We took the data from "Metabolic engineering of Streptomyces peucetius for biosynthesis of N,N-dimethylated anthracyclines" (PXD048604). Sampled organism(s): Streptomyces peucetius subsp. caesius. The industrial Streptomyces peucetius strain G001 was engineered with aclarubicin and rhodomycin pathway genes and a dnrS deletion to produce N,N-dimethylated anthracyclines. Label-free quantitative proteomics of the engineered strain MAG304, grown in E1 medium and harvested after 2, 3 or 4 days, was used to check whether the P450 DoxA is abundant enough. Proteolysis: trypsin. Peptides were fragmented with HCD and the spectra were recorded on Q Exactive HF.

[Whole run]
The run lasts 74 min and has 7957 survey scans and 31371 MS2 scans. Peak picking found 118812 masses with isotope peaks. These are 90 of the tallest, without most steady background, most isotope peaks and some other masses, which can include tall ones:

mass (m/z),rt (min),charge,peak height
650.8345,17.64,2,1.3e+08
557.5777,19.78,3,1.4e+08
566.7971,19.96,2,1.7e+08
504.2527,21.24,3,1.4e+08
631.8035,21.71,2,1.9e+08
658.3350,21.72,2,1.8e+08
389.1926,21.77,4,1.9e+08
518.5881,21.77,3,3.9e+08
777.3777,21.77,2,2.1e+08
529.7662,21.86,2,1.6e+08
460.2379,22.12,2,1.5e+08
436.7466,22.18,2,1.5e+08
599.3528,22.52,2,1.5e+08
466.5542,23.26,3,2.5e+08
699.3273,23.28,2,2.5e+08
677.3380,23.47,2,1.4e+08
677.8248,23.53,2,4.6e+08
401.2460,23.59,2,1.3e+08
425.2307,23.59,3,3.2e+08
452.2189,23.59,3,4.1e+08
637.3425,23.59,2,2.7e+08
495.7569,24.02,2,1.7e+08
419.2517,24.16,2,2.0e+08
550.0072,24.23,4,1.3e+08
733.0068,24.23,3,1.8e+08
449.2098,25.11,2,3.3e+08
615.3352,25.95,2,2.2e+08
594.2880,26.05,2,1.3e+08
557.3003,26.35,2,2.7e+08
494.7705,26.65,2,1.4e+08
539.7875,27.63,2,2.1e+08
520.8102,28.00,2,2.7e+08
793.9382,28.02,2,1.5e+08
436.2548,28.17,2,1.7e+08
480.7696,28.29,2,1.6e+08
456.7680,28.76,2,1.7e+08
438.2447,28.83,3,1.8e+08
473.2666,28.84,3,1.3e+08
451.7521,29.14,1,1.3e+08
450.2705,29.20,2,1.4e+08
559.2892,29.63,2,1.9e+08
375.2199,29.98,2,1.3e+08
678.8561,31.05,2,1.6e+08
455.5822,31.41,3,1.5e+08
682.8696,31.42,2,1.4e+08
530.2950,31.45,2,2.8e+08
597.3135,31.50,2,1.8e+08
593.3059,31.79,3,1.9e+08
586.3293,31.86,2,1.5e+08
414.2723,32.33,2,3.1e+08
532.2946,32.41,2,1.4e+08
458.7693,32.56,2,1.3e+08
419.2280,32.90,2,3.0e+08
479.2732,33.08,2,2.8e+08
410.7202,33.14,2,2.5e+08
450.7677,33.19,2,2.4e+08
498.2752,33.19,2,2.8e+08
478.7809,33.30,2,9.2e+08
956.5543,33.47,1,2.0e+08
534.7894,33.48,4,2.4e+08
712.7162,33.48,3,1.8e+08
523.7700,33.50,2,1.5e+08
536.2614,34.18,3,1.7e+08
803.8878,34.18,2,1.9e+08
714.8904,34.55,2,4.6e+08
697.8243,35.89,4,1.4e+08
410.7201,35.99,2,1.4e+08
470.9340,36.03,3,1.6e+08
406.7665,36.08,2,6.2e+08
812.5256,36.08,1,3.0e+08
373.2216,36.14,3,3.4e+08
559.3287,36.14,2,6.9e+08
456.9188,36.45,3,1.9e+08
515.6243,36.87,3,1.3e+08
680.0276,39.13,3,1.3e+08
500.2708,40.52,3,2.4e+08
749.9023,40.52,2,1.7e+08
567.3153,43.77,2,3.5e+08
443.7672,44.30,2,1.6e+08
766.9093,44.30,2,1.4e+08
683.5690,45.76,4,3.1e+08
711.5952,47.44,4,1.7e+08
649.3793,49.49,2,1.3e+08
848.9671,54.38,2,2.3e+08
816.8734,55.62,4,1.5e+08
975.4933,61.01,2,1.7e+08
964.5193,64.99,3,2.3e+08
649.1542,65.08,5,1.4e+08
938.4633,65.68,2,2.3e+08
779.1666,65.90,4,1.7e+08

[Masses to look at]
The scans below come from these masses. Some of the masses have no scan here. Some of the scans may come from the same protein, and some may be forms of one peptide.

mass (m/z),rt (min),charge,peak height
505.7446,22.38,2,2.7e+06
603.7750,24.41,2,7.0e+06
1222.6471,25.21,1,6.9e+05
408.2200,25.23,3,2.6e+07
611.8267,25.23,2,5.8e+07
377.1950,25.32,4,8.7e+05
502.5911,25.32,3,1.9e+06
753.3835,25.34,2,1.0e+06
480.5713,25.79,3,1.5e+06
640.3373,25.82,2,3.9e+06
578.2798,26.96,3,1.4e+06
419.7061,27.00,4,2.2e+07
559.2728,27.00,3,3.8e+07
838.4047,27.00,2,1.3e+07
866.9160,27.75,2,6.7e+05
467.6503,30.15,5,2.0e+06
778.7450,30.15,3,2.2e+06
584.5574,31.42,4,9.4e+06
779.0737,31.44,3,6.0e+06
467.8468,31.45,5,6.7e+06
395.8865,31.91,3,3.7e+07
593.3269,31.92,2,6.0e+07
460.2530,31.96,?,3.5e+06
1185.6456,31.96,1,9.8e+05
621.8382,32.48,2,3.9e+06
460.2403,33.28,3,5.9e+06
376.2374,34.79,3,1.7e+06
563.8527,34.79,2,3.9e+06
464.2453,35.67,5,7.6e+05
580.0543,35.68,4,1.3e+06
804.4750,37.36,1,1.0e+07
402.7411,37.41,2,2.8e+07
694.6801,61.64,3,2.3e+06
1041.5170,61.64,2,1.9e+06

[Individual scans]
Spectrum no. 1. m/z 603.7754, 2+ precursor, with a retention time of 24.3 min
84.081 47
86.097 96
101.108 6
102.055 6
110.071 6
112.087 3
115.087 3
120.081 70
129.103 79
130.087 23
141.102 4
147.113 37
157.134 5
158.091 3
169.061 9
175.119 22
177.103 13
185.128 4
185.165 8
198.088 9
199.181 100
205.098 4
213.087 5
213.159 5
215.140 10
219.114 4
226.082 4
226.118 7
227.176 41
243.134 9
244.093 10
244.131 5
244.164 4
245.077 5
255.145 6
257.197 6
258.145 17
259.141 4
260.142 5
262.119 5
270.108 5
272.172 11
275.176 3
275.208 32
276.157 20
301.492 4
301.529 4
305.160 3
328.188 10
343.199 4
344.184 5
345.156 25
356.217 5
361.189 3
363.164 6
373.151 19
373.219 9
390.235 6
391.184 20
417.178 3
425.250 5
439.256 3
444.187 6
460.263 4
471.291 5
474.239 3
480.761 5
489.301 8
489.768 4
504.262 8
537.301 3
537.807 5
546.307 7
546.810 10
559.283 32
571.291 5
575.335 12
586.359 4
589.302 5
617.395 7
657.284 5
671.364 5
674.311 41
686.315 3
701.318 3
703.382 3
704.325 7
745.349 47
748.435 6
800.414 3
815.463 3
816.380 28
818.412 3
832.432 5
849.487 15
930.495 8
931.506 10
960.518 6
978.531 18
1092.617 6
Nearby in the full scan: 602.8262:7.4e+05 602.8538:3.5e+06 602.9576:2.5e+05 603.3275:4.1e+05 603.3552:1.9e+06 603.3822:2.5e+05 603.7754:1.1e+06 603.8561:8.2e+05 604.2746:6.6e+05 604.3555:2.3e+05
Hits:
- EGGFAADGETPR (99%)
From: Small ribosomal subunit protein uS4 (rpsD, A0ABY6I291)
Peaks accounted for: y1+ at 175.119; y2+ at 272.172; y3+ at 373.219; y5+ at 559.283; y6+ at 674.311; y7+ at 745.349; y8+ at 816.380; b3+ at 244.093; y1-NH3+ at 158.091; y2-NH3+ at 255.145; y6-NH3+ at 657.284; b2-H2O+ at 169.061; b3-H2O+ at 226.082; b4-H2O+ at 373.151; b5-H2O+ at 444.187; a1+ at 102.055; int. GGF at 262.119; R-NH3 immonium at 112.087; F immonium at 120.081

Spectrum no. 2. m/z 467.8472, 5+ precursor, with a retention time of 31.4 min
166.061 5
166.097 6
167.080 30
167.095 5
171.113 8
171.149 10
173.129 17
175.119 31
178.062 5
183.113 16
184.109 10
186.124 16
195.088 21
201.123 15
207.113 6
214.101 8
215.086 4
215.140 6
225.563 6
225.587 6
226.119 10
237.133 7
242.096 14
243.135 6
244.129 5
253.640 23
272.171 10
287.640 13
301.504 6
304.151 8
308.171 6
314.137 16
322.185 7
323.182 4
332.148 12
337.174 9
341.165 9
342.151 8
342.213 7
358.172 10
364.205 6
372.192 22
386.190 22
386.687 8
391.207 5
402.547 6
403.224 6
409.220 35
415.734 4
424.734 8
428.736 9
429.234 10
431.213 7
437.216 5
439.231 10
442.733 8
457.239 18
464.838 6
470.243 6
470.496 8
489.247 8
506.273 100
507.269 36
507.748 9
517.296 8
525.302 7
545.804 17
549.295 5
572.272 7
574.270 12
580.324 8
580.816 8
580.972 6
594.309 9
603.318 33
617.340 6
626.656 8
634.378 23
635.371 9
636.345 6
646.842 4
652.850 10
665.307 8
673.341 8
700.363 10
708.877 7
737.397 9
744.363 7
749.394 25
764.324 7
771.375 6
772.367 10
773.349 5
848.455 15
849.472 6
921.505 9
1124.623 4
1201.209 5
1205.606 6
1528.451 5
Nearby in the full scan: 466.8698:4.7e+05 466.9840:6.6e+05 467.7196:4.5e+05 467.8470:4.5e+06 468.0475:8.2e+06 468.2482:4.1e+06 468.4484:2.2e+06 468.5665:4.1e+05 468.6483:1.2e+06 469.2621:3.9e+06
Hits:
- QMVVHGHIEVN(+0.98)GGKVDKPSFR (99%)
From: Small ribosomal subunit protein uS4 (rpsD, A0ABY6I291)
Peaks accounted for: y1+ at 175.119; y2+ at 322.185; y3+ at 409.220; y4+ at 506.273; y4++ at 253.640; y6+ at 749.394; y7+ at 848.455; y7++ at 424.734; y9++ at 517.296; y10++ at 545.804; y10+++ at 364.205; y11++ at 603.318; y11+++ at 402.547; y12++ at 652.850; y16+++ at 580.972; y17+++ at 626.656; b14++ at 744.363; y3-H2O+ at 391.207; y4-NH3+ at 489.247; y5-NH3+ at 617.340; y7-H2O++ at 415.734; y11-H2O++ at 594.309; b2-H2O+ at 242.096; b3-H2O+ at 341.165; b3-NH3+ at 342.151; b7-H2O+ at 771.375; b7-NH3+ at 772.367; b7-H2O++ at 386.190; b7-NH3++ at 386.687; b8-H2O++ at 442.733; b9-NH3++ at 507.748; int. GK at 186.124; int. HG at 195.088; int. IE-CO at 215.140; int. VH at 237.133; int. IE at 243.135; int. DK at 244.129; int. GHI at 308.171; int. HGH at 332.148; int. GGKV at 342.213; int. N(+0.98)GGK at 358.172; int. VHGH at 431.213; int. GHIE at 437.216

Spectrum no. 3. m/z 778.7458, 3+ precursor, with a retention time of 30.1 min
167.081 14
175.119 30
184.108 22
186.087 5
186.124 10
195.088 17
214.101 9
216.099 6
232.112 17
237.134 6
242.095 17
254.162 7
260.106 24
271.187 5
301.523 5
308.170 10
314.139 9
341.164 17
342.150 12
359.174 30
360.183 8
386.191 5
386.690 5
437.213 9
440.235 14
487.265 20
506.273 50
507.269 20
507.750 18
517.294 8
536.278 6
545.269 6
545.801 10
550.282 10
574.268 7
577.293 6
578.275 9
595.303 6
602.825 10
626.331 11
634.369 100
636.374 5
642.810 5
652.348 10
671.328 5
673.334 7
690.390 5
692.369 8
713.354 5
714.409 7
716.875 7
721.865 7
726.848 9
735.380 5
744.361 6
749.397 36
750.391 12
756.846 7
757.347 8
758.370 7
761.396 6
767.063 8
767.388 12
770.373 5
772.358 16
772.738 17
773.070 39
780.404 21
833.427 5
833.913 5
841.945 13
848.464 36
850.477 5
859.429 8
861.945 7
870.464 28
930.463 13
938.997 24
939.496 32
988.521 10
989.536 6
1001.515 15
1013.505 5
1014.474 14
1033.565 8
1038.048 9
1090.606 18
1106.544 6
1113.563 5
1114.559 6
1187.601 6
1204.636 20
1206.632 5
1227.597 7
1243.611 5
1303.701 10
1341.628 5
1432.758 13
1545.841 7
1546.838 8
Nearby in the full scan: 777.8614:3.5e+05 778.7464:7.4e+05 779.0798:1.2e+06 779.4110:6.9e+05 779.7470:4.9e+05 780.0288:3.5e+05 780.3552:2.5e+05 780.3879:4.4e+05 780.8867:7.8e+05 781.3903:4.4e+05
Compared with scan 2, this peptide measures about 0.98 Da lighter. Shared peaks include scan 2's y1+, y4+, y6+, y7+, y9++ and y10++. Moved by the same mass, divided by the ion's charge: that scan's y11++ to 602.825, y12++ to 652.348.
Hits:
- QMVVHGHIEVNGGKVDKPSFR (99%)
From: Small ribosomal subunit protein uS4 (rpsD, A0ABY6I291)
Peaks accounted for: y1+ at 175.119; y4+ at 506.273; y5+ at 634.369; y6+ at 749.397; y7+ at 848.464; y9+ at 1033.565; y9++ at 517.294; y10+ at 1090.606; y10++ at 545.801; y11+ at 1204.636; y11++ at 602.825; y12+ at 1303.701; y12++ at 652.348; y13+ at 1432.758; y13++ at 716.875; y14+ at 1545.841; y15++ at 841.945; y16++ at 870.464; y17++ at 938.997; y18++ at 988.521; y19++ at 1038.048; b2+ at 260.106; b3+ at 359.174; b5+ at 595.303; y11-NH3+ at 1187.601; y15-NH3++ at 833.427; y16-NH3++ at 861.945; y17-NH3++ at 930.463; b2-H2O+ at 242.095; b3-H2O+ at 341.164; b3-NH3+ at 342.150; b4-H2O+ at 440.235; b5-H2O+ at 577.293; b5-NH3+ at 578.275; b7-NH3+ at 772.358; b7-H2O++ at 386.191; b9-H2O+ at 1013.505; b9-NH3+ at 1014.474; b9-NH3++ at 507.750; b10-NH3+ at 1113.563; b11-NH3+ at 1227.597; b12-NH3++ at 642.810; b13-NH3+ at 1341.628; b13-NH3++ at 671.328; b14-NH3++ at 735.380; a2+ at 232.112; prec-H2O+++ at 772.738; prec-NH3+++ at 773.070; int. GK at 186.124; int. HG at 195.088; int. VH at 237.134; int. GHI at 308.170; int. GHIE at 437.213; y17++ isotope at 939.496; b10-NH3+ isotope at 1114.559; y14+ isotope at 1546.838

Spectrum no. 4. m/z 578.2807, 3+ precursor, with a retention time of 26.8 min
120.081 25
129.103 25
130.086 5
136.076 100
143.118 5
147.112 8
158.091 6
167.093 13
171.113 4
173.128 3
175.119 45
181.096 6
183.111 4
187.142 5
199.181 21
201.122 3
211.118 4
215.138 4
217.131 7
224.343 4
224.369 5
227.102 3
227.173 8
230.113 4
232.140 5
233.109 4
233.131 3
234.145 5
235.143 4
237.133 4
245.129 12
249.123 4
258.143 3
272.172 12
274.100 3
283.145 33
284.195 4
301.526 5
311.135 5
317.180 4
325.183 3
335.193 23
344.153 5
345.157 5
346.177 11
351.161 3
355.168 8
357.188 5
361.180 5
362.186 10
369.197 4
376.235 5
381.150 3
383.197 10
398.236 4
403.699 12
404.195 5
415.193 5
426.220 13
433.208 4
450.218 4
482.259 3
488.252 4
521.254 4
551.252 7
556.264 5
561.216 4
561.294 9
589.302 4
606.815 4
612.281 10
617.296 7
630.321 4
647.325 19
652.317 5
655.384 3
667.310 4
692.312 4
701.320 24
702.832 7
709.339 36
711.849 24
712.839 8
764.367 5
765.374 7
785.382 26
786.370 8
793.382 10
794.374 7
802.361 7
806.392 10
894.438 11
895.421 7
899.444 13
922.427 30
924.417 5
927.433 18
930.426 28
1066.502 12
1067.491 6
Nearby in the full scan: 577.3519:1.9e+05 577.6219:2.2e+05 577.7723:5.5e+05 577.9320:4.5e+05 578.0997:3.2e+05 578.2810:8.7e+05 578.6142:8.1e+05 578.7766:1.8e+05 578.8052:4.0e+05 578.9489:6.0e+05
Hits:
- YFEARPYPPGEH(+57.02)GR (70%)
- none of these (30%)
From: Small ribosomal subunit protein uS4 (rpsD, A0ABY6I291), if the peptide is right
Peaks accounted for: y1+ at 175.119; y2+ at 232.140; y3+ at 426.220; y5+ at 612.281; y6+ at 709.339; y6++ at 355.168; y7+ at 806.392; y7++ at 403.699; y9+ at 1066.502; y11++ at 647.325; y12++ at 711.849; y13++ at 785.382; b2+ at 311.135; b5+ at 667.310; b6+ at 764.367; b7+ at 927.433; y1-NH3+ at 158.091; y6-NH3+ at 692.312; y12-H2O++ at 702.832; a2+ at 283.145; a7+ at 899.444; int. EAR at 357.188; int. GEH(+57.02) at 381.150; F immonium at 120.081; Y immonium at 136.076

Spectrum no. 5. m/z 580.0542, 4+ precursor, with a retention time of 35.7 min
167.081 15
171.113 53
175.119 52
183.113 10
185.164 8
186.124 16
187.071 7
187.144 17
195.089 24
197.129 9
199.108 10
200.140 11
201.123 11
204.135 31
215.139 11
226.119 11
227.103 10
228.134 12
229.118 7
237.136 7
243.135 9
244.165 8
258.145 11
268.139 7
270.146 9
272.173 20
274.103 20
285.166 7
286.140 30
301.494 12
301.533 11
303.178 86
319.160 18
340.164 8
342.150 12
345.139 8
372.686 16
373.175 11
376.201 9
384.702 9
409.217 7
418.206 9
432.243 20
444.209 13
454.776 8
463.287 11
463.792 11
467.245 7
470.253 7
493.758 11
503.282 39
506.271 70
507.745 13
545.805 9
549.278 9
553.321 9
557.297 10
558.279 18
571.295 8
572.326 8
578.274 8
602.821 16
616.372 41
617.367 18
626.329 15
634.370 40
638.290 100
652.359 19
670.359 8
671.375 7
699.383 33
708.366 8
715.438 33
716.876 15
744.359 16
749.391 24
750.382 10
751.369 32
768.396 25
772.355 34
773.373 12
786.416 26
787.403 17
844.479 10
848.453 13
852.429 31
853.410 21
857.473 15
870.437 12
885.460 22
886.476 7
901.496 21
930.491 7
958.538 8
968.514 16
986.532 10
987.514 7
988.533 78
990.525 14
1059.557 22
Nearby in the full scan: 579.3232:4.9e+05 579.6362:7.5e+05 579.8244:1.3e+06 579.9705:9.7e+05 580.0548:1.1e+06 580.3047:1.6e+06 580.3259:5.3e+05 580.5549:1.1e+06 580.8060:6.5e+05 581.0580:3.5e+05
Against scan 3, the neutral mass is about 17.03 Da lighter. The peaks in common include scan 3's y5+, y6+, y7+, y10++, y11++, y12++, y13++ and y18++. Moved by the same mass: that scan's b3+ to 342.150, b5+ to 578.274.
Hits:
- (-17.03)-QMVVHGHIEVNGGKVDKPSFR (99%)
From: Small ribosomal subunit protein uS4 (rpsD, A0ABY6I291)
Peaks accounted for: y1+ at 175.119; y3+ at 409.217; y4+ at 506.271; y5+ at 634.370; y6+ at 749.391; y7+ at 848.453; y10++ at 545.805; y11++ at 602.821; y12++ at 652.359; y13++ at 716.876; y17+++ at 626.329; y18++ at 988.533; b3+ at 342.150; b5+ at 578.274; b7+ at 772.355; b9++ at 507.745; y8-H2O+ at 958.538; y13-NH3++ at 708.366; y17-NH3++ at 930.491; a7+ at 744.359; int. MVVH at 467.245
Probable second peptide in the scan: VASGEVLALDGK [z=2] - b2+ at 171.113; y2+ at 204.135; b3+ at 258.145; y3+ at 319.160; y4+ at 432.243; b5+ at 444.209; y5+ at 503.282; y7+ at 715.438; y8+ at 844.479; y9+ at 901.496

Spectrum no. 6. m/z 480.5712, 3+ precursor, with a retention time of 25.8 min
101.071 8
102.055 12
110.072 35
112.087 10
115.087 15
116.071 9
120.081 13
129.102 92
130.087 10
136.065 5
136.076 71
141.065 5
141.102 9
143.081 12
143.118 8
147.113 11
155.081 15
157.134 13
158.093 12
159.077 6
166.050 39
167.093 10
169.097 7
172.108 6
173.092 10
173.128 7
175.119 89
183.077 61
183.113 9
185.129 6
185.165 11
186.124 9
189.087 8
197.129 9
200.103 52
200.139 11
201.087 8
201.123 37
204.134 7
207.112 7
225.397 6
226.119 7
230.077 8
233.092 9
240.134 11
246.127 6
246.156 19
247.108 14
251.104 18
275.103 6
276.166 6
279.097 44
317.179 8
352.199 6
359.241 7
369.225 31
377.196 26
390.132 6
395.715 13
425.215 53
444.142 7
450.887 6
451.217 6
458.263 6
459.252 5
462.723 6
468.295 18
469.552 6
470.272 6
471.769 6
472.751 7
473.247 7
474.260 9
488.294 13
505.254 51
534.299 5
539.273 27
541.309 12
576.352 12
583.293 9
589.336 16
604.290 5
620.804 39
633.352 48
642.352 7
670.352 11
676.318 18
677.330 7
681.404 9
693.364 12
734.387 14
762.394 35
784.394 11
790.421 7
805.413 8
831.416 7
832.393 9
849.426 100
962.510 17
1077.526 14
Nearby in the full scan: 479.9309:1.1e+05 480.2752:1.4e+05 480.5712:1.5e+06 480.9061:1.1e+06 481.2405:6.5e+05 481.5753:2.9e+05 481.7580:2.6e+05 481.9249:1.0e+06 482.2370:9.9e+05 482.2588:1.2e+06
Hits:
- AQYDISEKQMAR (99%)
From: Small ribosomal subunit protein uS4 (rpsD, A0ABY6I291)
Peaks accounted for: y1+ at 175.119; y2+ at 246.156; y3+ at 377.196; y4+ at 505.254; y5+ at 633.352; y5++ at 317.179; y6+ at 762.394; y7+ at 849.426; y7++ at 425.215; y8+ at 962.510; y9++ at 539.273; y10++ at 620.804; b2+ at 200.103; y1-NH3+ at 158.093; y7-H2O+ at 831.416; y7-NH3+ at 832.393; y8-H2O++ at 472.751; y8-NH3++ at 473.247; y11-NH3++ at 676.318; b2-NH3+ at 183.077; a2+ at 172.108; int. IS-CO at 173.128; int. IS-H2O at 183.113; int. IS at 201.123; int. YD-CO at 251.104; int. YD at 279.097; int. ISEK at 458.263; Q immonium at 101.071; E immonium at 102.055; R-NH3 immonium at 112.087; Y immonium at 136.076

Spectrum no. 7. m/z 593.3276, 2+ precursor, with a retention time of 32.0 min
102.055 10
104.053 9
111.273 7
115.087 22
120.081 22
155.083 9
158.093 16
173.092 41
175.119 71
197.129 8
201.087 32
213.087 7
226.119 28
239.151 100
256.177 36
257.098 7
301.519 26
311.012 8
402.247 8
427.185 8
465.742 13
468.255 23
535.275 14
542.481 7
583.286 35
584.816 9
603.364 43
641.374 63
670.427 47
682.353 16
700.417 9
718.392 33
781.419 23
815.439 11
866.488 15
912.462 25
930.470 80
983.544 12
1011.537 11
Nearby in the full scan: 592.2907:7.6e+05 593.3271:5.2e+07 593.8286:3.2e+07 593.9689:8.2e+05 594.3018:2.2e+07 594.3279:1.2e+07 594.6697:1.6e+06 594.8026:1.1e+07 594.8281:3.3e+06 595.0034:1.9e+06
Hits:
- VRPDDVVMVR (99%)
From: Small ribosomal subunit protein uS4 (rpsD, A0ABY6I291)
Peaks accounted for: y1+ at 175.119; y5+ at 603.364; y6+ at 718.392; y8+ at 930.470; y8++ at 465.742; b2+ at 256.177; b4+ at 468.255; b5+ at 583.286; b6+ at 682.353; b7+ at 781.419; b8+ at 912.462; b9+ at 1011.537; y1-NH3+ at 158.093; y9-NH3++ at 535.275; b2-NH3+ at 239.151; prec-NH3++ at 584.816; int. PD at 213.087; int. PDDV at 427.185; M immonium at 104.053

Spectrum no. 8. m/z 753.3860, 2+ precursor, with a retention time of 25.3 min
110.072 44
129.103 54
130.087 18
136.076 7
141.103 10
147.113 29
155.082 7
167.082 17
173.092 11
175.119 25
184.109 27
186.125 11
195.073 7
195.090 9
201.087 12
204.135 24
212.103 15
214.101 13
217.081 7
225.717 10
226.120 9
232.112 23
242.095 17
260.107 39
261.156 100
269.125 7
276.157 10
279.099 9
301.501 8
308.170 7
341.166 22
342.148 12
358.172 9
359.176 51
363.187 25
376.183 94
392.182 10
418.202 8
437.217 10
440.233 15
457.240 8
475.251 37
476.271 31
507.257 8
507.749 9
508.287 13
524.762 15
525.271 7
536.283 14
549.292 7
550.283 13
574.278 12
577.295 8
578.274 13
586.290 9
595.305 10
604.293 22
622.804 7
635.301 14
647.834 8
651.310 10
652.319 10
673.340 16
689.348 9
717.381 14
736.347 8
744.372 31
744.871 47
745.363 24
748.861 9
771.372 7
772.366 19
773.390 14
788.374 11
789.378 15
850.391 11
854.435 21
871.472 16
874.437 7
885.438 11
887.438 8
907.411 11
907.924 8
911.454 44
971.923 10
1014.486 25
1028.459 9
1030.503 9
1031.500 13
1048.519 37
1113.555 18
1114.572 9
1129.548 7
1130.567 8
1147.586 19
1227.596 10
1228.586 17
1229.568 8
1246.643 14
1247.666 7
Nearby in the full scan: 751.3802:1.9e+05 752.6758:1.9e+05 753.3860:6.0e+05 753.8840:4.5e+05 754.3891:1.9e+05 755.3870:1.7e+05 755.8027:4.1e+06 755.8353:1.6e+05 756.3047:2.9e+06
Compared with scan 3, the neutral mass is about 828.46 Da lighter. Recurring here: that scan's b2+, b3+ and b5+. Moved by the same mass, divided by the ion's charge: scan 3's y11+ to 376.183 (y4+ here), y12+ to 475.251 (y5+ here), y13+ to 604.293 (y6+ here), y14+ to 717.381 (y7+ here), y17++ to 524.762 (y10++ here).
Hits:
- QMVVHGHIEVN(+0.98)GGK (99%)
From: Small ribosomal subunit protein uS4 (rpsD, A0ABY6I291)
Peaks accounted for: y1+ at 147.113; y2+ at 204.135; y3+ at 261.156; y4+ at 376.183; y5+ at 475.251; y6+ at 604.293; y7+ at 717.381; y8+ at 854.435; y9+ at 911.454; y10+ at 1048.519; y10++ at 524.762; y11+ at 1147.586; y12+ at 1246.643; y13++ at 689.348; b2+ at 260.107; b3+ at 359.176; b5+ at 595.305; b6+ at 652.319; b7+ at 789.378; b9+ at 1031.500; b10+ at 1130.567; y1-H2O+ at 129.103; y1-NH3+ at 130.087; y2-H2O+ at 186.125; y4-H2O+ at 358.172; y6-H2O+ at 586.290; y10-H2O+ at 1030.503; b2-H2O+ at 242.095; b3-H2O+ at 341.166; b3-NH3+ at 342.148; b4-H2O+ at 440.233; b5-H2O+ at 577.295; b5-NH3+ at 578.274; b6-NH3+ at 635.301; b7-H2O+ at 771.372; b7-NH3+ at 772.366; b8-NH3+ at 885.438; b9-NH3+ at 1014.486; b9-H2O++ at 507.257; b9-NH3++ at 507.749; b10-NH3+ at 1113.555; b11-H2O+ at 1227.596; b11-NH3+ at 1228.586; a2+ at 232.112; prec-H2O++ at 744.372; prec-NH3++ at 744.871; int. GHI at 308.170; int. GHIE at 437.217; H immonium at 110.072

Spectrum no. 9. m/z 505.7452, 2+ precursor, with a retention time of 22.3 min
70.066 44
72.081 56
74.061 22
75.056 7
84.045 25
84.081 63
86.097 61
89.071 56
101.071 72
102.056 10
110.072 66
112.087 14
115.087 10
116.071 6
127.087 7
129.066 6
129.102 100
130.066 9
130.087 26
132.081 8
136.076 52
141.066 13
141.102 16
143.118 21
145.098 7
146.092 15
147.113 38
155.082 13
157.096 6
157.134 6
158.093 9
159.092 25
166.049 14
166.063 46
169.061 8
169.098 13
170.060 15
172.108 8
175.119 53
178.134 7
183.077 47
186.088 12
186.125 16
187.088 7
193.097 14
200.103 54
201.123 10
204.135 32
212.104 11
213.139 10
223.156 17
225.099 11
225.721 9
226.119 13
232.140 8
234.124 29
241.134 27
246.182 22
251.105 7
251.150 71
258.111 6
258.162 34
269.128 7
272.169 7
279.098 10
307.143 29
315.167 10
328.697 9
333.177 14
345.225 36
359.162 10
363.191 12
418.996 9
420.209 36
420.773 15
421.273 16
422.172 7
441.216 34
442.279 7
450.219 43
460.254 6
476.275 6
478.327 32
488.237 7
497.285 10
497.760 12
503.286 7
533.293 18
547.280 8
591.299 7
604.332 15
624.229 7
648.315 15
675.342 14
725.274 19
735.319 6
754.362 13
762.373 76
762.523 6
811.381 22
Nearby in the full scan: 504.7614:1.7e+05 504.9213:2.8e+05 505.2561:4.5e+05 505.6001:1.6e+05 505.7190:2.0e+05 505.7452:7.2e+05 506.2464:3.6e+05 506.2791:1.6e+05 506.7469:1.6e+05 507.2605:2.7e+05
Compared with scan 6, this peptide measures about 429.22 Da lighter. Recurring here: that scan's b2+. Shifted by that mass: that scan's y6+ to 333.177 (y2+ here), y7+ to 420.209 (y3+ here), y8+ to 533.293 (y4+ here).
Hits:
- AQYDISE(+57.02)K (75%)
- none of these (25%)
From: Small ribosomal subunit protein uS4 (rpsD, A0ABY6I291), if the peptide is right
Peaks accounted for: y1+ at 147.113; y2+ at 333.177; y3+ at 420.209; y4+ at 533.293; y5+ at 648.315; y6+ at 811.381; b2+ at 200.103; y1-H2O+ at 129.102; y1-NH3+ at 130.087; y2-H2O+ at 315.167; b2-NH3+ at 183.077; a2+ at 172.108; Q-NH3 immonium at 84.045; K-NH3 immonium at 84.081; L/I immonium at 86.097; Q immonium at 101.071; Y immonium at 136.076

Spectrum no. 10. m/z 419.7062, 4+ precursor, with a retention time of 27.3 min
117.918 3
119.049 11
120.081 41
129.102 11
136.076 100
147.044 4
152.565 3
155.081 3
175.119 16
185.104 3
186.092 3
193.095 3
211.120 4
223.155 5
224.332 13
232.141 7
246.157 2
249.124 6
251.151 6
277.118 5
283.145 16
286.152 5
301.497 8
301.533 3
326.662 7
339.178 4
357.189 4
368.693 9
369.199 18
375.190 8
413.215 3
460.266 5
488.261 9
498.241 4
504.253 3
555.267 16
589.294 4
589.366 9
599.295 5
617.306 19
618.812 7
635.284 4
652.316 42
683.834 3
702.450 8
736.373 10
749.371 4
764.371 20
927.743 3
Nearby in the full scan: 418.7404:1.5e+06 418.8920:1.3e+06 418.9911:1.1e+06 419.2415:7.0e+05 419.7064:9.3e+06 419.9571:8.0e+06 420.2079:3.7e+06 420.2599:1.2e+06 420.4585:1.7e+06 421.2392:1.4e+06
Hits:
- YFEARPYPPGEHGR (99%)
From: Small ribosomal subunit protein uS4 (rpsD, A0ABY6I291)
Peaks accounted for: y1+ at 175.119; y2+ at 232.141; y3+ at 369.199; y3++ at 185.104; y4+ at 498.241; y5+ at 555.267; y6+ at 652.316; y6++ at 326.662; y7+ at 749.371; y7++ at 375.190; y11++ at 618.812; b6+ at 764.371; y6-NH3+ at 635.284; a2+ at 283.145; a6+ at 736.373; int. PG at 155.081; int. FE-CO at 249.124; int. FE at 277.118; int. EAR-H2O at 339.178; int. EAR at 357.189; int. ARPY at 488.261; F immonium at 120.081; Y immonium at 136.076

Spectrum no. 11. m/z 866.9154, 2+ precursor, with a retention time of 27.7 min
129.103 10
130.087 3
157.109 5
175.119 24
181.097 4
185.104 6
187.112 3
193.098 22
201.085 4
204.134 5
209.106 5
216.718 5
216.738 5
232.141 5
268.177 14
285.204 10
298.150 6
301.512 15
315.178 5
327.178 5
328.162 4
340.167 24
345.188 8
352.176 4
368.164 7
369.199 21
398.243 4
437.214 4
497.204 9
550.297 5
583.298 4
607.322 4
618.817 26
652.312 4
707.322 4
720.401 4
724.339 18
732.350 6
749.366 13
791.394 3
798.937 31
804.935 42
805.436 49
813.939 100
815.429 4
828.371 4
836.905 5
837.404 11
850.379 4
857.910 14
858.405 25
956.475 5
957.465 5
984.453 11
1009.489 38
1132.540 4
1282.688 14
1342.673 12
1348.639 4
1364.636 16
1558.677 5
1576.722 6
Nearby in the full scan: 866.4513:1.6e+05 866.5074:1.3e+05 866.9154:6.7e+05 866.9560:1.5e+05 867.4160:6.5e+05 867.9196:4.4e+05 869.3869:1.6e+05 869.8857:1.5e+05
Against scan 10, the neutral mass is about 57.02 Da heavier. The peaks in common include that scan's y1+, y2+, y3+, y6+, y7+ and y11++.
Hits:
- (+57.02)-YFEARPYPPGEHGR (70%)
- none of these (30%)
From: Small ribosomal subunit protein uS4 (rpsD, A0ABY6I291), if the peptide is right
Peaks accounted for: y1+ at 175.119; y2+ at 232.141; y3+ at 369.199; y6+ at 652.312; y7+ at 749.366; y9+ at 1009.489; y10++ at 583.298; y11++ at 618.817; b2+ at 368.164; b3+ at 497.204; b5+ at 724.339; b7+ at 984.453; b11+ at 1364.636; b13+ at 1558.677; y1-H2O+ at 157.109; y3-NH3+ at 352.176; y7-NH3+ at 732.350; y12-NH3+ at 1348.639; b5-NH3+ at 707.322; a1+ at 193.098; a2+ at 340.167; prec-H2O++ at 857.910; prec-NH3++ at 858.405

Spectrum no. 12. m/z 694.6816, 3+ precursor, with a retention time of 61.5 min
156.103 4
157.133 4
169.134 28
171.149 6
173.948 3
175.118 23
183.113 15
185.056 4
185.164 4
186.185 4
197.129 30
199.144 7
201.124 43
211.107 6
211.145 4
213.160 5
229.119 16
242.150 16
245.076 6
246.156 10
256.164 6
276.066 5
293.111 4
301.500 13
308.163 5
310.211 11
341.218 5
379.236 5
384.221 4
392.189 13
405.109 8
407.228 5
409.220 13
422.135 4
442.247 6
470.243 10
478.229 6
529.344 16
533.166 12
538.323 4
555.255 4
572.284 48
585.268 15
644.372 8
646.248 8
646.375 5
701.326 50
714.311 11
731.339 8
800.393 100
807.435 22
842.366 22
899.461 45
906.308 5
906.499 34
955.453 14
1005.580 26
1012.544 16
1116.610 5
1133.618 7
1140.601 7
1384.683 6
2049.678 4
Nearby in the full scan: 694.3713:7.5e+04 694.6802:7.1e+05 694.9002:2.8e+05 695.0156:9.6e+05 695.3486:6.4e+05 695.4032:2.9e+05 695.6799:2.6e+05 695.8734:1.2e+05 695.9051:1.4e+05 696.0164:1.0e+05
Hits:
- EVPVIC(+57.02)DEQLVVEYYAR (99%)
From: Small ribosomal subunit protein uS4 (rpsD, A0ABY6I291)
Peaks accounted for: y1+ at 175.118; y2+ at 246.156; y3+ at 409.220; y4+ at 572.284; y5+ at 701.326; y6+ at 800.393; y7+ at 899.461; y8+ at 1012.544; y9+ at 1140.601; y11+ at 1384.683; b2+ at 229.119; b5+ at 538.323; y3-NH3+ at 392.189; y4-NH3+ at 555.255; b2-H2O+ at 211.107; b3-H2O+ at 308.163; b4-H2O+ at 407.228; a2+ at 201.124; int. VP-CO at 169.134; int. VV-CO at 171.149; int. VI-CO at 185.164; int. VP at 197.129; int. VV at 199.144; int. VI at 213.160; int. QL at 242.150; int. DE at 245.076; int. C(+57.02)D at 276.066; int. EY at 293.111; int. PVI at 310.211; int. QLV at 341.218; int. C(+57.02)DE at 405.109; int. PVIC(+57.02) at 470.243; int. C(+57.02)DEQ at 533.166; int. PVIC(+57.02)D at 585.268; int. PVIC(+57.02)DE at 714.311

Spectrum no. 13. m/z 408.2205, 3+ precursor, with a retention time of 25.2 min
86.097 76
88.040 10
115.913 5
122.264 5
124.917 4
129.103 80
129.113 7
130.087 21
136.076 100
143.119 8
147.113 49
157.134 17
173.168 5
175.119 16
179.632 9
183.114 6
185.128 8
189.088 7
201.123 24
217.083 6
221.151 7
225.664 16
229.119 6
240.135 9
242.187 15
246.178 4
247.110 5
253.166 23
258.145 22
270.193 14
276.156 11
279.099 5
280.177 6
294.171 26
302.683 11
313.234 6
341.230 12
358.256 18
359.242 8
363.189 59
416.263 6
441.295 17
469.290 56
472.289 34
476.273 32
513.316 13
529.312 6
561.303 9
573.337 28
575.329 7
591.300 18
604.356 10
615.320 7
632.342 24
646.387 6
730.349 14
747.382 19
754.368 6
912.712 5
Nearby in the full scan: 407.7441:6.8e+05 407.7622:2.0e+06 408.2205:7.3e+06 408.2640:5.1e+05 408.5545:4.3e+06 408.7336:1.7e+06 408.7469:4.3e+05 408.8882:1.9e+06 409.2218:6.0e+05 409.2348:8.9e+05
Hits:
- LRAQYDISEK (99%)
From: Small ribosomal subunit protein uS4 (rpsD, A0ABY6I291)
Peaks accounted for: y1+ at 147.113; y2+ at 276.156; y3+ at 363.189; y4+ at 476.273; y5+ at 591.300; y6+ at 754.368; b2+ at 270.193; b3+ at 341.230; b4+ at 469.290; b6+ at 747.382; y1-H2O+ at 129.103; y1-NH3+ at 130.087; y2-H2O+ at 258.145; b2-NH3+ at 253.166; b6-NH3+ at 730.349; a3+ at 313.234; a4+ at 441.295; int. IS-H2O at 183.114; int. SE-CO at 189.088; int. IS at 201.123; int. SE at 217.083; int. DI at 229.119; int. YD at 279.099; L/I immonium at 86.097; D immonium at 88.040; R immonium at 129.113; Y immonium at 136.076

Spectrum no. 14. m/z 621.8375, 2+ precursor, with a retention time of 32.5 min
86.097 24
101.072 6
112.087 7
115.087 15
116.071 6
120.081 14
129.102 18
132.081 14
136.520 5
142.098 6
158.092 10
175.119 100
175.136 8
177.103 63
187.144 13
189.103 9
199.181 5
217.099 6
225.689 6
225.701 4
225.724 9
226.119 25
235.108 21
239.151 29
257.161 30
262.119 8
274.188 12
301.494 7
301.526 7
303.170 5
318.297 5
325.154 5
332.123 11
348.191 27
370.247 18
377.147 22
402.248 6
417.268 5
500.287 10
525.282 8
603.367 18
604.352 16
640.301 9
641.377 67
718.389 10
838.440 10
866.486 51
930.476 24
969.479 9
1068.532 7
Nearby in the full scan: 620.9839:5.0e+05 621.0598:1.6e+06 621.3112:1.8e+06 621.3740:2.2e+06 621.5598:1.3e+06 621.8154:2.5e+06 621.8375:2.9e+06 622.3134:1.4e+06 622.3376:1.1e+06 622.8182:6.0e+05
Relative to scan 7, the neutral mass is about 57.02 Da heavier. Shared peaks include scan 7's y1+, y5+, y6+ and y8+. Shifted by that mass: that scan's b4+ to 525.282, b5+ to 640.301, b7+ to 838.440, b8+ to 969.479.
Hits:
- (+57.02)-VRPDDVVMVR (65%)
- none of these (35%)
From: Small ribosomal subunit protein uS4 (rpsD, A0ABY6I291), if the peptide is right
Peaks accounted for: y1+ at 175.119; y2+ at 274.188; y5+ at 603.367; y6+ at 718.389; y8+ at 930.476; b4+ at 525.282; b5+ at 640.301; b7+ at 838.440; b8+ at 969.479; b9+ at 1068.532; y1-NH3+ at 158.092; y2-NH3+ at 257.161; a1+ at 129.102; R-NH3 immonium at 112.087

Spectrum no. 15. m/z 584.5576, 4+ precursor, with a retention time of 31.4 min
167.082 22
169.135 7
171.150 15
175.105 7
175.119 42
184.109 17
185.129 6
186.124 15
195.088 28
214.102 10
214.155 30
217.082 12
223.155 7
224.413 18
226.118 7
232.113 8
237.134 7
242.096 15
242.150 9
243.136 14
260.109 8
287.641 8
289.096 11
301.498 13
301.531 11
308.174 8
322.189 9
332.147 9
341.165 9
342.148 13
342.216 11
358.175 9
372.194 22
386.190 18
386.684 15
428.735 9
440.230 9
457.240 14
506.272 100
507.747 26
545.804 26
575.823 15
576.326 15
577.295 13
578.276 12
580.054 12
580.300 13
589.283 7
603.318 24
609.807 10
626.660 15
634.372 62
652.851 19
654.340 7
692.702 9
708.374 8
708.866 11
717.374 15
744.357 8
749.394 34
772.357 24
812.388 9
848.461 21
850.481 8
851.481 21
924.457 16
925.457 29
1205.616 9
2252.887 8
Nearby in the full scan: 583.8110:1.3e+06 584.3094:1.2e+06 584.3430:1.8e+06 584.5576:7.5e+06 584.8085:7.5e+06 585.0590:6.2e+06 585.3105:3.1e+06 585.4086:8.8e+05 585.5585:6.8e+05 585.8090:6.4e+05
The same neutral mass as scan 2, at another charge and at about the same time. The peaks in common include scan 2's y2+, y4+, y6+, y7+, y10++, y11++, y12++ and y17+++.
Hits:
- QMVVHGHIEVN(+0.98)GGKVDKPSFR (99%)
From: Small ribosomal subunit protein uS4 (rpsD, A0ABY6I291)
Peaks accounted for: y1+ at 175.119; y2+ at 322.189; y4+ at 506.272; y5+ at 634.372; y6+ at 749.394; y7+ at 848.461; y10++ at 545.804; y11+ at 1205.616; y11++ at 603.318; y12++ at 652.851; y13++ at 717.374; y17+++ at 626.660; y19+++ at 692.702; b2+ at 260.109; b8+++ at 301.498; y13-H2O++ at 708.374; y13-NH3++ at 708.866; b2-H2O+ at 242.096; b3-H2O+ at 341.165; b3-NH3+ at 342.148; b4-H2O+ at 440.230; b5-H2O+ at 577.295; b5-NH3+ at 578.276; b7-NH3+ at 772.357; b7-H2O++ at 386.190; b7-NH3++ at 386.684; b9-NH3++ at 507.747; a2+ at 232.113; prec-H2O++++ at 580.054; prec-NH3++++ at 580.300; int. GK at 186.124; int. HG at 195.088; int. VH at 237.134; int. IE at 243.136; int. GHI at 308.174; int. HGH at 332.147; int. GGKV at 342.216; int. N(+0.98)GGK at 358.175

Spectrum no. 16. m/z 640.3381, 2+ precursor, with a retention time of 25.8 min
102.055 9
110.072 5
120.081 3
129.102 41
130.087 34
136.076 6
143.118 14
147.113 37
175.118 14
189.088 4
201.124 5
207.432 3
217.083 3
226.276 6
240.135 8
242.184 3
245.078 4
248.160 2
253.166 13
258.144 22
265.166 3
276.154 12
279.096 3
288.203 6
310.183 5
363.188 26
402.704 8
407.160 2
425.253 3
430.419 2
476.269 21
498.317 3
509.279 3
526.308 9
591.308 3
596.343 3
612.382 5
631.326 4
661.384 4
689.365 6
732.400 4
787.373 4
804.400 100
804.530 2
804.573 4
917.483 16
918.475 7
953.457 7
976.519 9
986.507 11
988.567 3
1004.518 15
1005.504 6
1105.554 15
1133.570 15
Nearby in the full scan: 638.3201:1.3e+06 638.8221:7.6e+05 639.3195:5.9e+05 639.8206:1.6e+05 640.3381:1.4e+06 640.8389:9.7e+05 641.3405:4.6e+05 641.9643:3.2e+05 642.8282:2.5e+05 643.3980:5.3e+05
Compared with scan 13, the neutral mass is about 57.02 Da heavier. Shared peaks include that scan's y1+, y2+, y3+ and y4+. Shifted by that mass: scan 13's b4+ to 526.308, b6+ to 804.400.
Hits:
- (+57.02)-LRAQYDISEK (70%)
- none of these (30%)
From: Small ribosomal subunit protein uS4 (rpsD, A0ABY6I291), if the peptide is right
Peaks accounted for: y1+ at 147.113; y2+ at 276.154; y3+ at 363.188; y4+ at 476.269; y8+ at 953.457; b4+ at 526.308; b5+ at 689.365; b6+ at 804.400; b6++ at 402.704; b7+ at 917.483; b8+ at 1004.518; b9+ at 1133.570; y1-H2O+ at 129.102; y1-NH3+ at 130.087; y2-H2O+ at 258.144; b2-NH3+ at 310.183; b4-NH3+ at 509.279; b6-NH3+ at 787.373; b8-H2O+ at 986.507; a1+ at 143.118; a4+ at 498.317; a8+ at 976.519; prec-H2O++ at 631.326; int. SE-CO at 189.088; int. IS at 201.124; int. SE at 217.083; int. YD at 279.096; E immonium at 102.055; Y immonium at 136.076

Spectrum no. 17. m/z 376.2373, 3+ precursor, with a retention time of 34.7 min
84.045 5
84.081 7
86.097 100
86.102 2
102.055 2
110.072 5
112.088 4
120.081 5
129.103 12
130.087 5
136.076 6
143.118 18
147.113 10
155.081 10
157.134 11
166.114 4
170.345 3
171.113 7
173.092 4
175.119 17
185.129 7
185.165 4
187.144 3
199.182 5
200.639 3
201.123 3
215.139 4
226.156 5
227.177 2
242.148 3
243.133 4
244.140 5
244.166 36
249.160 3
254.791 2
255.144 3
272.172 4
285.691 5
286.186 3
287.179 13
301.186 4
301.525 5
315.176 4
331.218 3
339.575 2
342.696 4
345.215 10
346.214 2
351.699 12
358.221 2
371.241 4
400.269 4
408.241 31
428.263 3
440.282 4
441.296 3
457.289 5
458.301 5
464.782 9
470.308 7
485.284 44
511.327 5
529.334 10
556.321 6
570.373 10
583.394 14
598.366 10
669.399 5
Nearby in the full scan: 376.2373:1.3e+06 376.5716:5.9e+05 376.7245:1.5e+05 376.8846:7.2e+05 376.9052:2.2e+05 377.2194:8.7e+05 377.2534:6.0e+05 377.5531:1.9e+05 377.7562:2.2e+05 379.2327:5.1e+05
Hits:
- SRALGIALTPK (99%)
From: Small ribosomal subunit protein uS4 (rpsD, A0ABY6I291)
Peaks accounted for: y1+ at 147.113; y2+ at 244.166; y3+ at 345.215; y4+ at 458.301; y5+ at 529.334; b2+ at 244.140; b3+ at 315.176; b4+ at 428.263; b5+ at 485.284; b6+ at 598.366; b7+ at 669.399; y1-H2O+ at 129.103; y1-NH3+ at 130.087; y2-H2O+ at 226.156; y4-H2O+ at 440.282; y5-H2O+ at 511.327; a3+ at 287.179; a4+ at 400.269; a5+ at 457.289; a6+ at 570.373; int. LG-CO at 143.118; int. AL-CO at 157.134; int. LG at 171.113; int. AL at 185.129; int. LT-CO at 187.144; int. LT at 215.139; int. ALG at 242.148; K-NH3 immonium at 84.081; L/I immonium at 86.097; R-NH3 immonium at 112.088

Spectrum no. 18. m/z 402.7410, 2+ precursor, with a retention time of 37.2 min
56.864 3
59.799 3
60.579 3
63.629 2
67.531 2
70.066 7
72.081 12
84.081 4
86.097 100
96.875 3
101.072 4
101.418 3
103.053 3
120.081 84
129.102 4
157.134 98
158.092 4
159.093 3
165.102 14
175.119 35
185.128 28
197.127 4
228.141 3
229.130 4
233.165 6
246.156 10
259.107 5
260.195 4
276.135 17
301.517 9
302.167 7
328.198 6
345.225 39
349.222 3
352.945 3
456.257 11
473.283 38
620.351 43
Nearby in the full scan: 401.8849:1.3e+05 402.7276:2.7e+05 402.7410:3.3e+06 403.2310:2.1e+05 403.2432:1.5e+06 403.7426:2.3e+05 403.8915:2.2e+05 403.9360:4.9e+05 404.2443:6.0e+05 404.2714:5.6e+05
Hits:
- ALFQVAR (99%)
From: Small ribosomal subunit protein uS4 (rpsD, A0ABY6I291)
Peaks accounted for: y1+ at 175.119; y2+ at 246.156; y3+ at 345.225; y4+ at 473.283; y5+ at 620.351; b2+ at 185.128; y1-NH3+ at 158.092; y2-NH3+ at 229.130; y3-NH3+ at 328.198; y4-NH3+ at 456.257; y5-NH3++ at 302.167; a2+ at 157.134; int. FQ at 276.135; V immonium at 72.081; L/I immonium at 86.097; Q immonium at 101.072; F immonium at 120.081

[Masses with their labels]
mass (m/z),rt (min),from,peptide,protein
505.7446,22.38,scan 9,AQYDISE(+57.02)K (uncertain),"rpsD, if the peptide is right"
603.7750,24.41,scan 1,EGGFAADGETPR,rpsD
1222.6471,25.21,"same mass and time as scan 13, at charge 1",LRAQYDISEK,rpsD
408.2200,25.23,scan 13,LRAQYDISEK,rpsD
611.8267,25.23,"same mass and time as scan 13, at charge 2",LRAQYDISEK,rpsD
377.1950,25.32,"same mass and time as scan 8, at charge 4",QMVVHGHIEVN(+0.98)GGK,rpsD
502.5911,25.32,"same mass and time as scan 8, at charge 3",QMVVHGHIEVN(+0.98)GGK,rpsD
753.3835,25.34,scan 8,QMVVHGHIEVN(+0.98)GGK,rpsD
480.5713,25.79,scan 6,AQYDISEKQMAR,rpsD
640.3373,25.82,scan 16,(+57.02)-LRAQYDISEK (uncertain),"rpsD, if the peptide is right"
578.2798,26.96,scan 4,YFEARPYPPGEH(+57.02)GR (uncertain),"rpsD, if the peptide is right"
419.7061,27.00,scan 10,YFEARPYPPGEHGR,rpsD
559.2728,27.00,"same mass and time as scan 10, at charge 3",YFEARPYPPGEHGR,rpsD
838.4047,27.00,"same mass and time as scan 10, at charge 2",YFEARPYPPGEHGR,rpsD
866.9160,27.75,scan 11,(+57.02)-YFEARPYPPGEHGR (uncertain),"rpsD, if the peptide is right"
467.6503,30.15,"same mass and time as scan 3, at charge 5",QMVVHGHIEVNGGKVDKPSFR,rpsD
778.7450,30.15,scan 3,QMVVHGHIEVNGGKVDKPSFR,rpsD
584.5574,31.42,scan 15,QMVVHGHIEVN(+0.98)GGKVDKPSFR,rpsD
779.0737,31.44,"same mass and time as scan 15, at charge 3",QMVVHGHIEVN(+0.98)GGKVDKPSFR,rpsD
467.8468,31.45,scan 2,QMVVHGHIEVN(+0.98)GGKVDKPSFR,rpsD
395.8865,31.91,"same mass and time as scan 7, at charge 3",VRPDDVVMVR,rpsD
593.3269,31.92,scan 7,VRPDDVVMVR,rpsD
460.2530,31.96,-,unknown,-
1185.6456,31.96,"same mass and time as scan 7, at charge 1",VRPDDVVMVR,rpsD
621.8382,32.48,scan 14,(+57.02)-VRPDDVVMVR (uncertain),"rpsD, if the peptide is right"
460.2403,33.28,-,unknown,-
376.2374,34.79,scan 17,SRALGIALTPK,rpsD
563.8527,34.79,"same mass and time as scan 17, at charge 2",SRALGIALTPK,rpsD
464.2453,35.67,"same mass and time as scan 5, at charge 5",(-17.03)-QMVVHGHIEVNGGKVDKPSFR,rpsD
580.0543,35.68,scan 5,(-17.03)-QMVVHGHIEVNGGKVDKPSFR,rpsD
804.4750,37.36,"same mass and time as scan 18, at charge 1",ALFQVAR,rpsD
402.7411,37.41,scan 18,ALFQVAR,rpsD
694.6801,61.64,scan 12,EVPVIC(+57.02)DEQLVVEYYAR,rpsD
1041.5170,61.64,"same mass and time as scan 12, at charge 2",EVPVIC(+57.02)DEQLVVEYYAR,rpsD

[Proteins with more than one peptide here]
- Scans 1, 2, 3, 5, 6, 7, 8, 10, 12, 13, 15, 17 and 18: 10 peptides of Small ribosomal subunit protein uS4 (rpsD, A0ABY6I291). These scans cover residues 12-22, 26-39, 57-70, 112-142, 149-167 and 188-204 of its 204 residues. Scans 4, 9, 11, 14 and 16 may belong here too.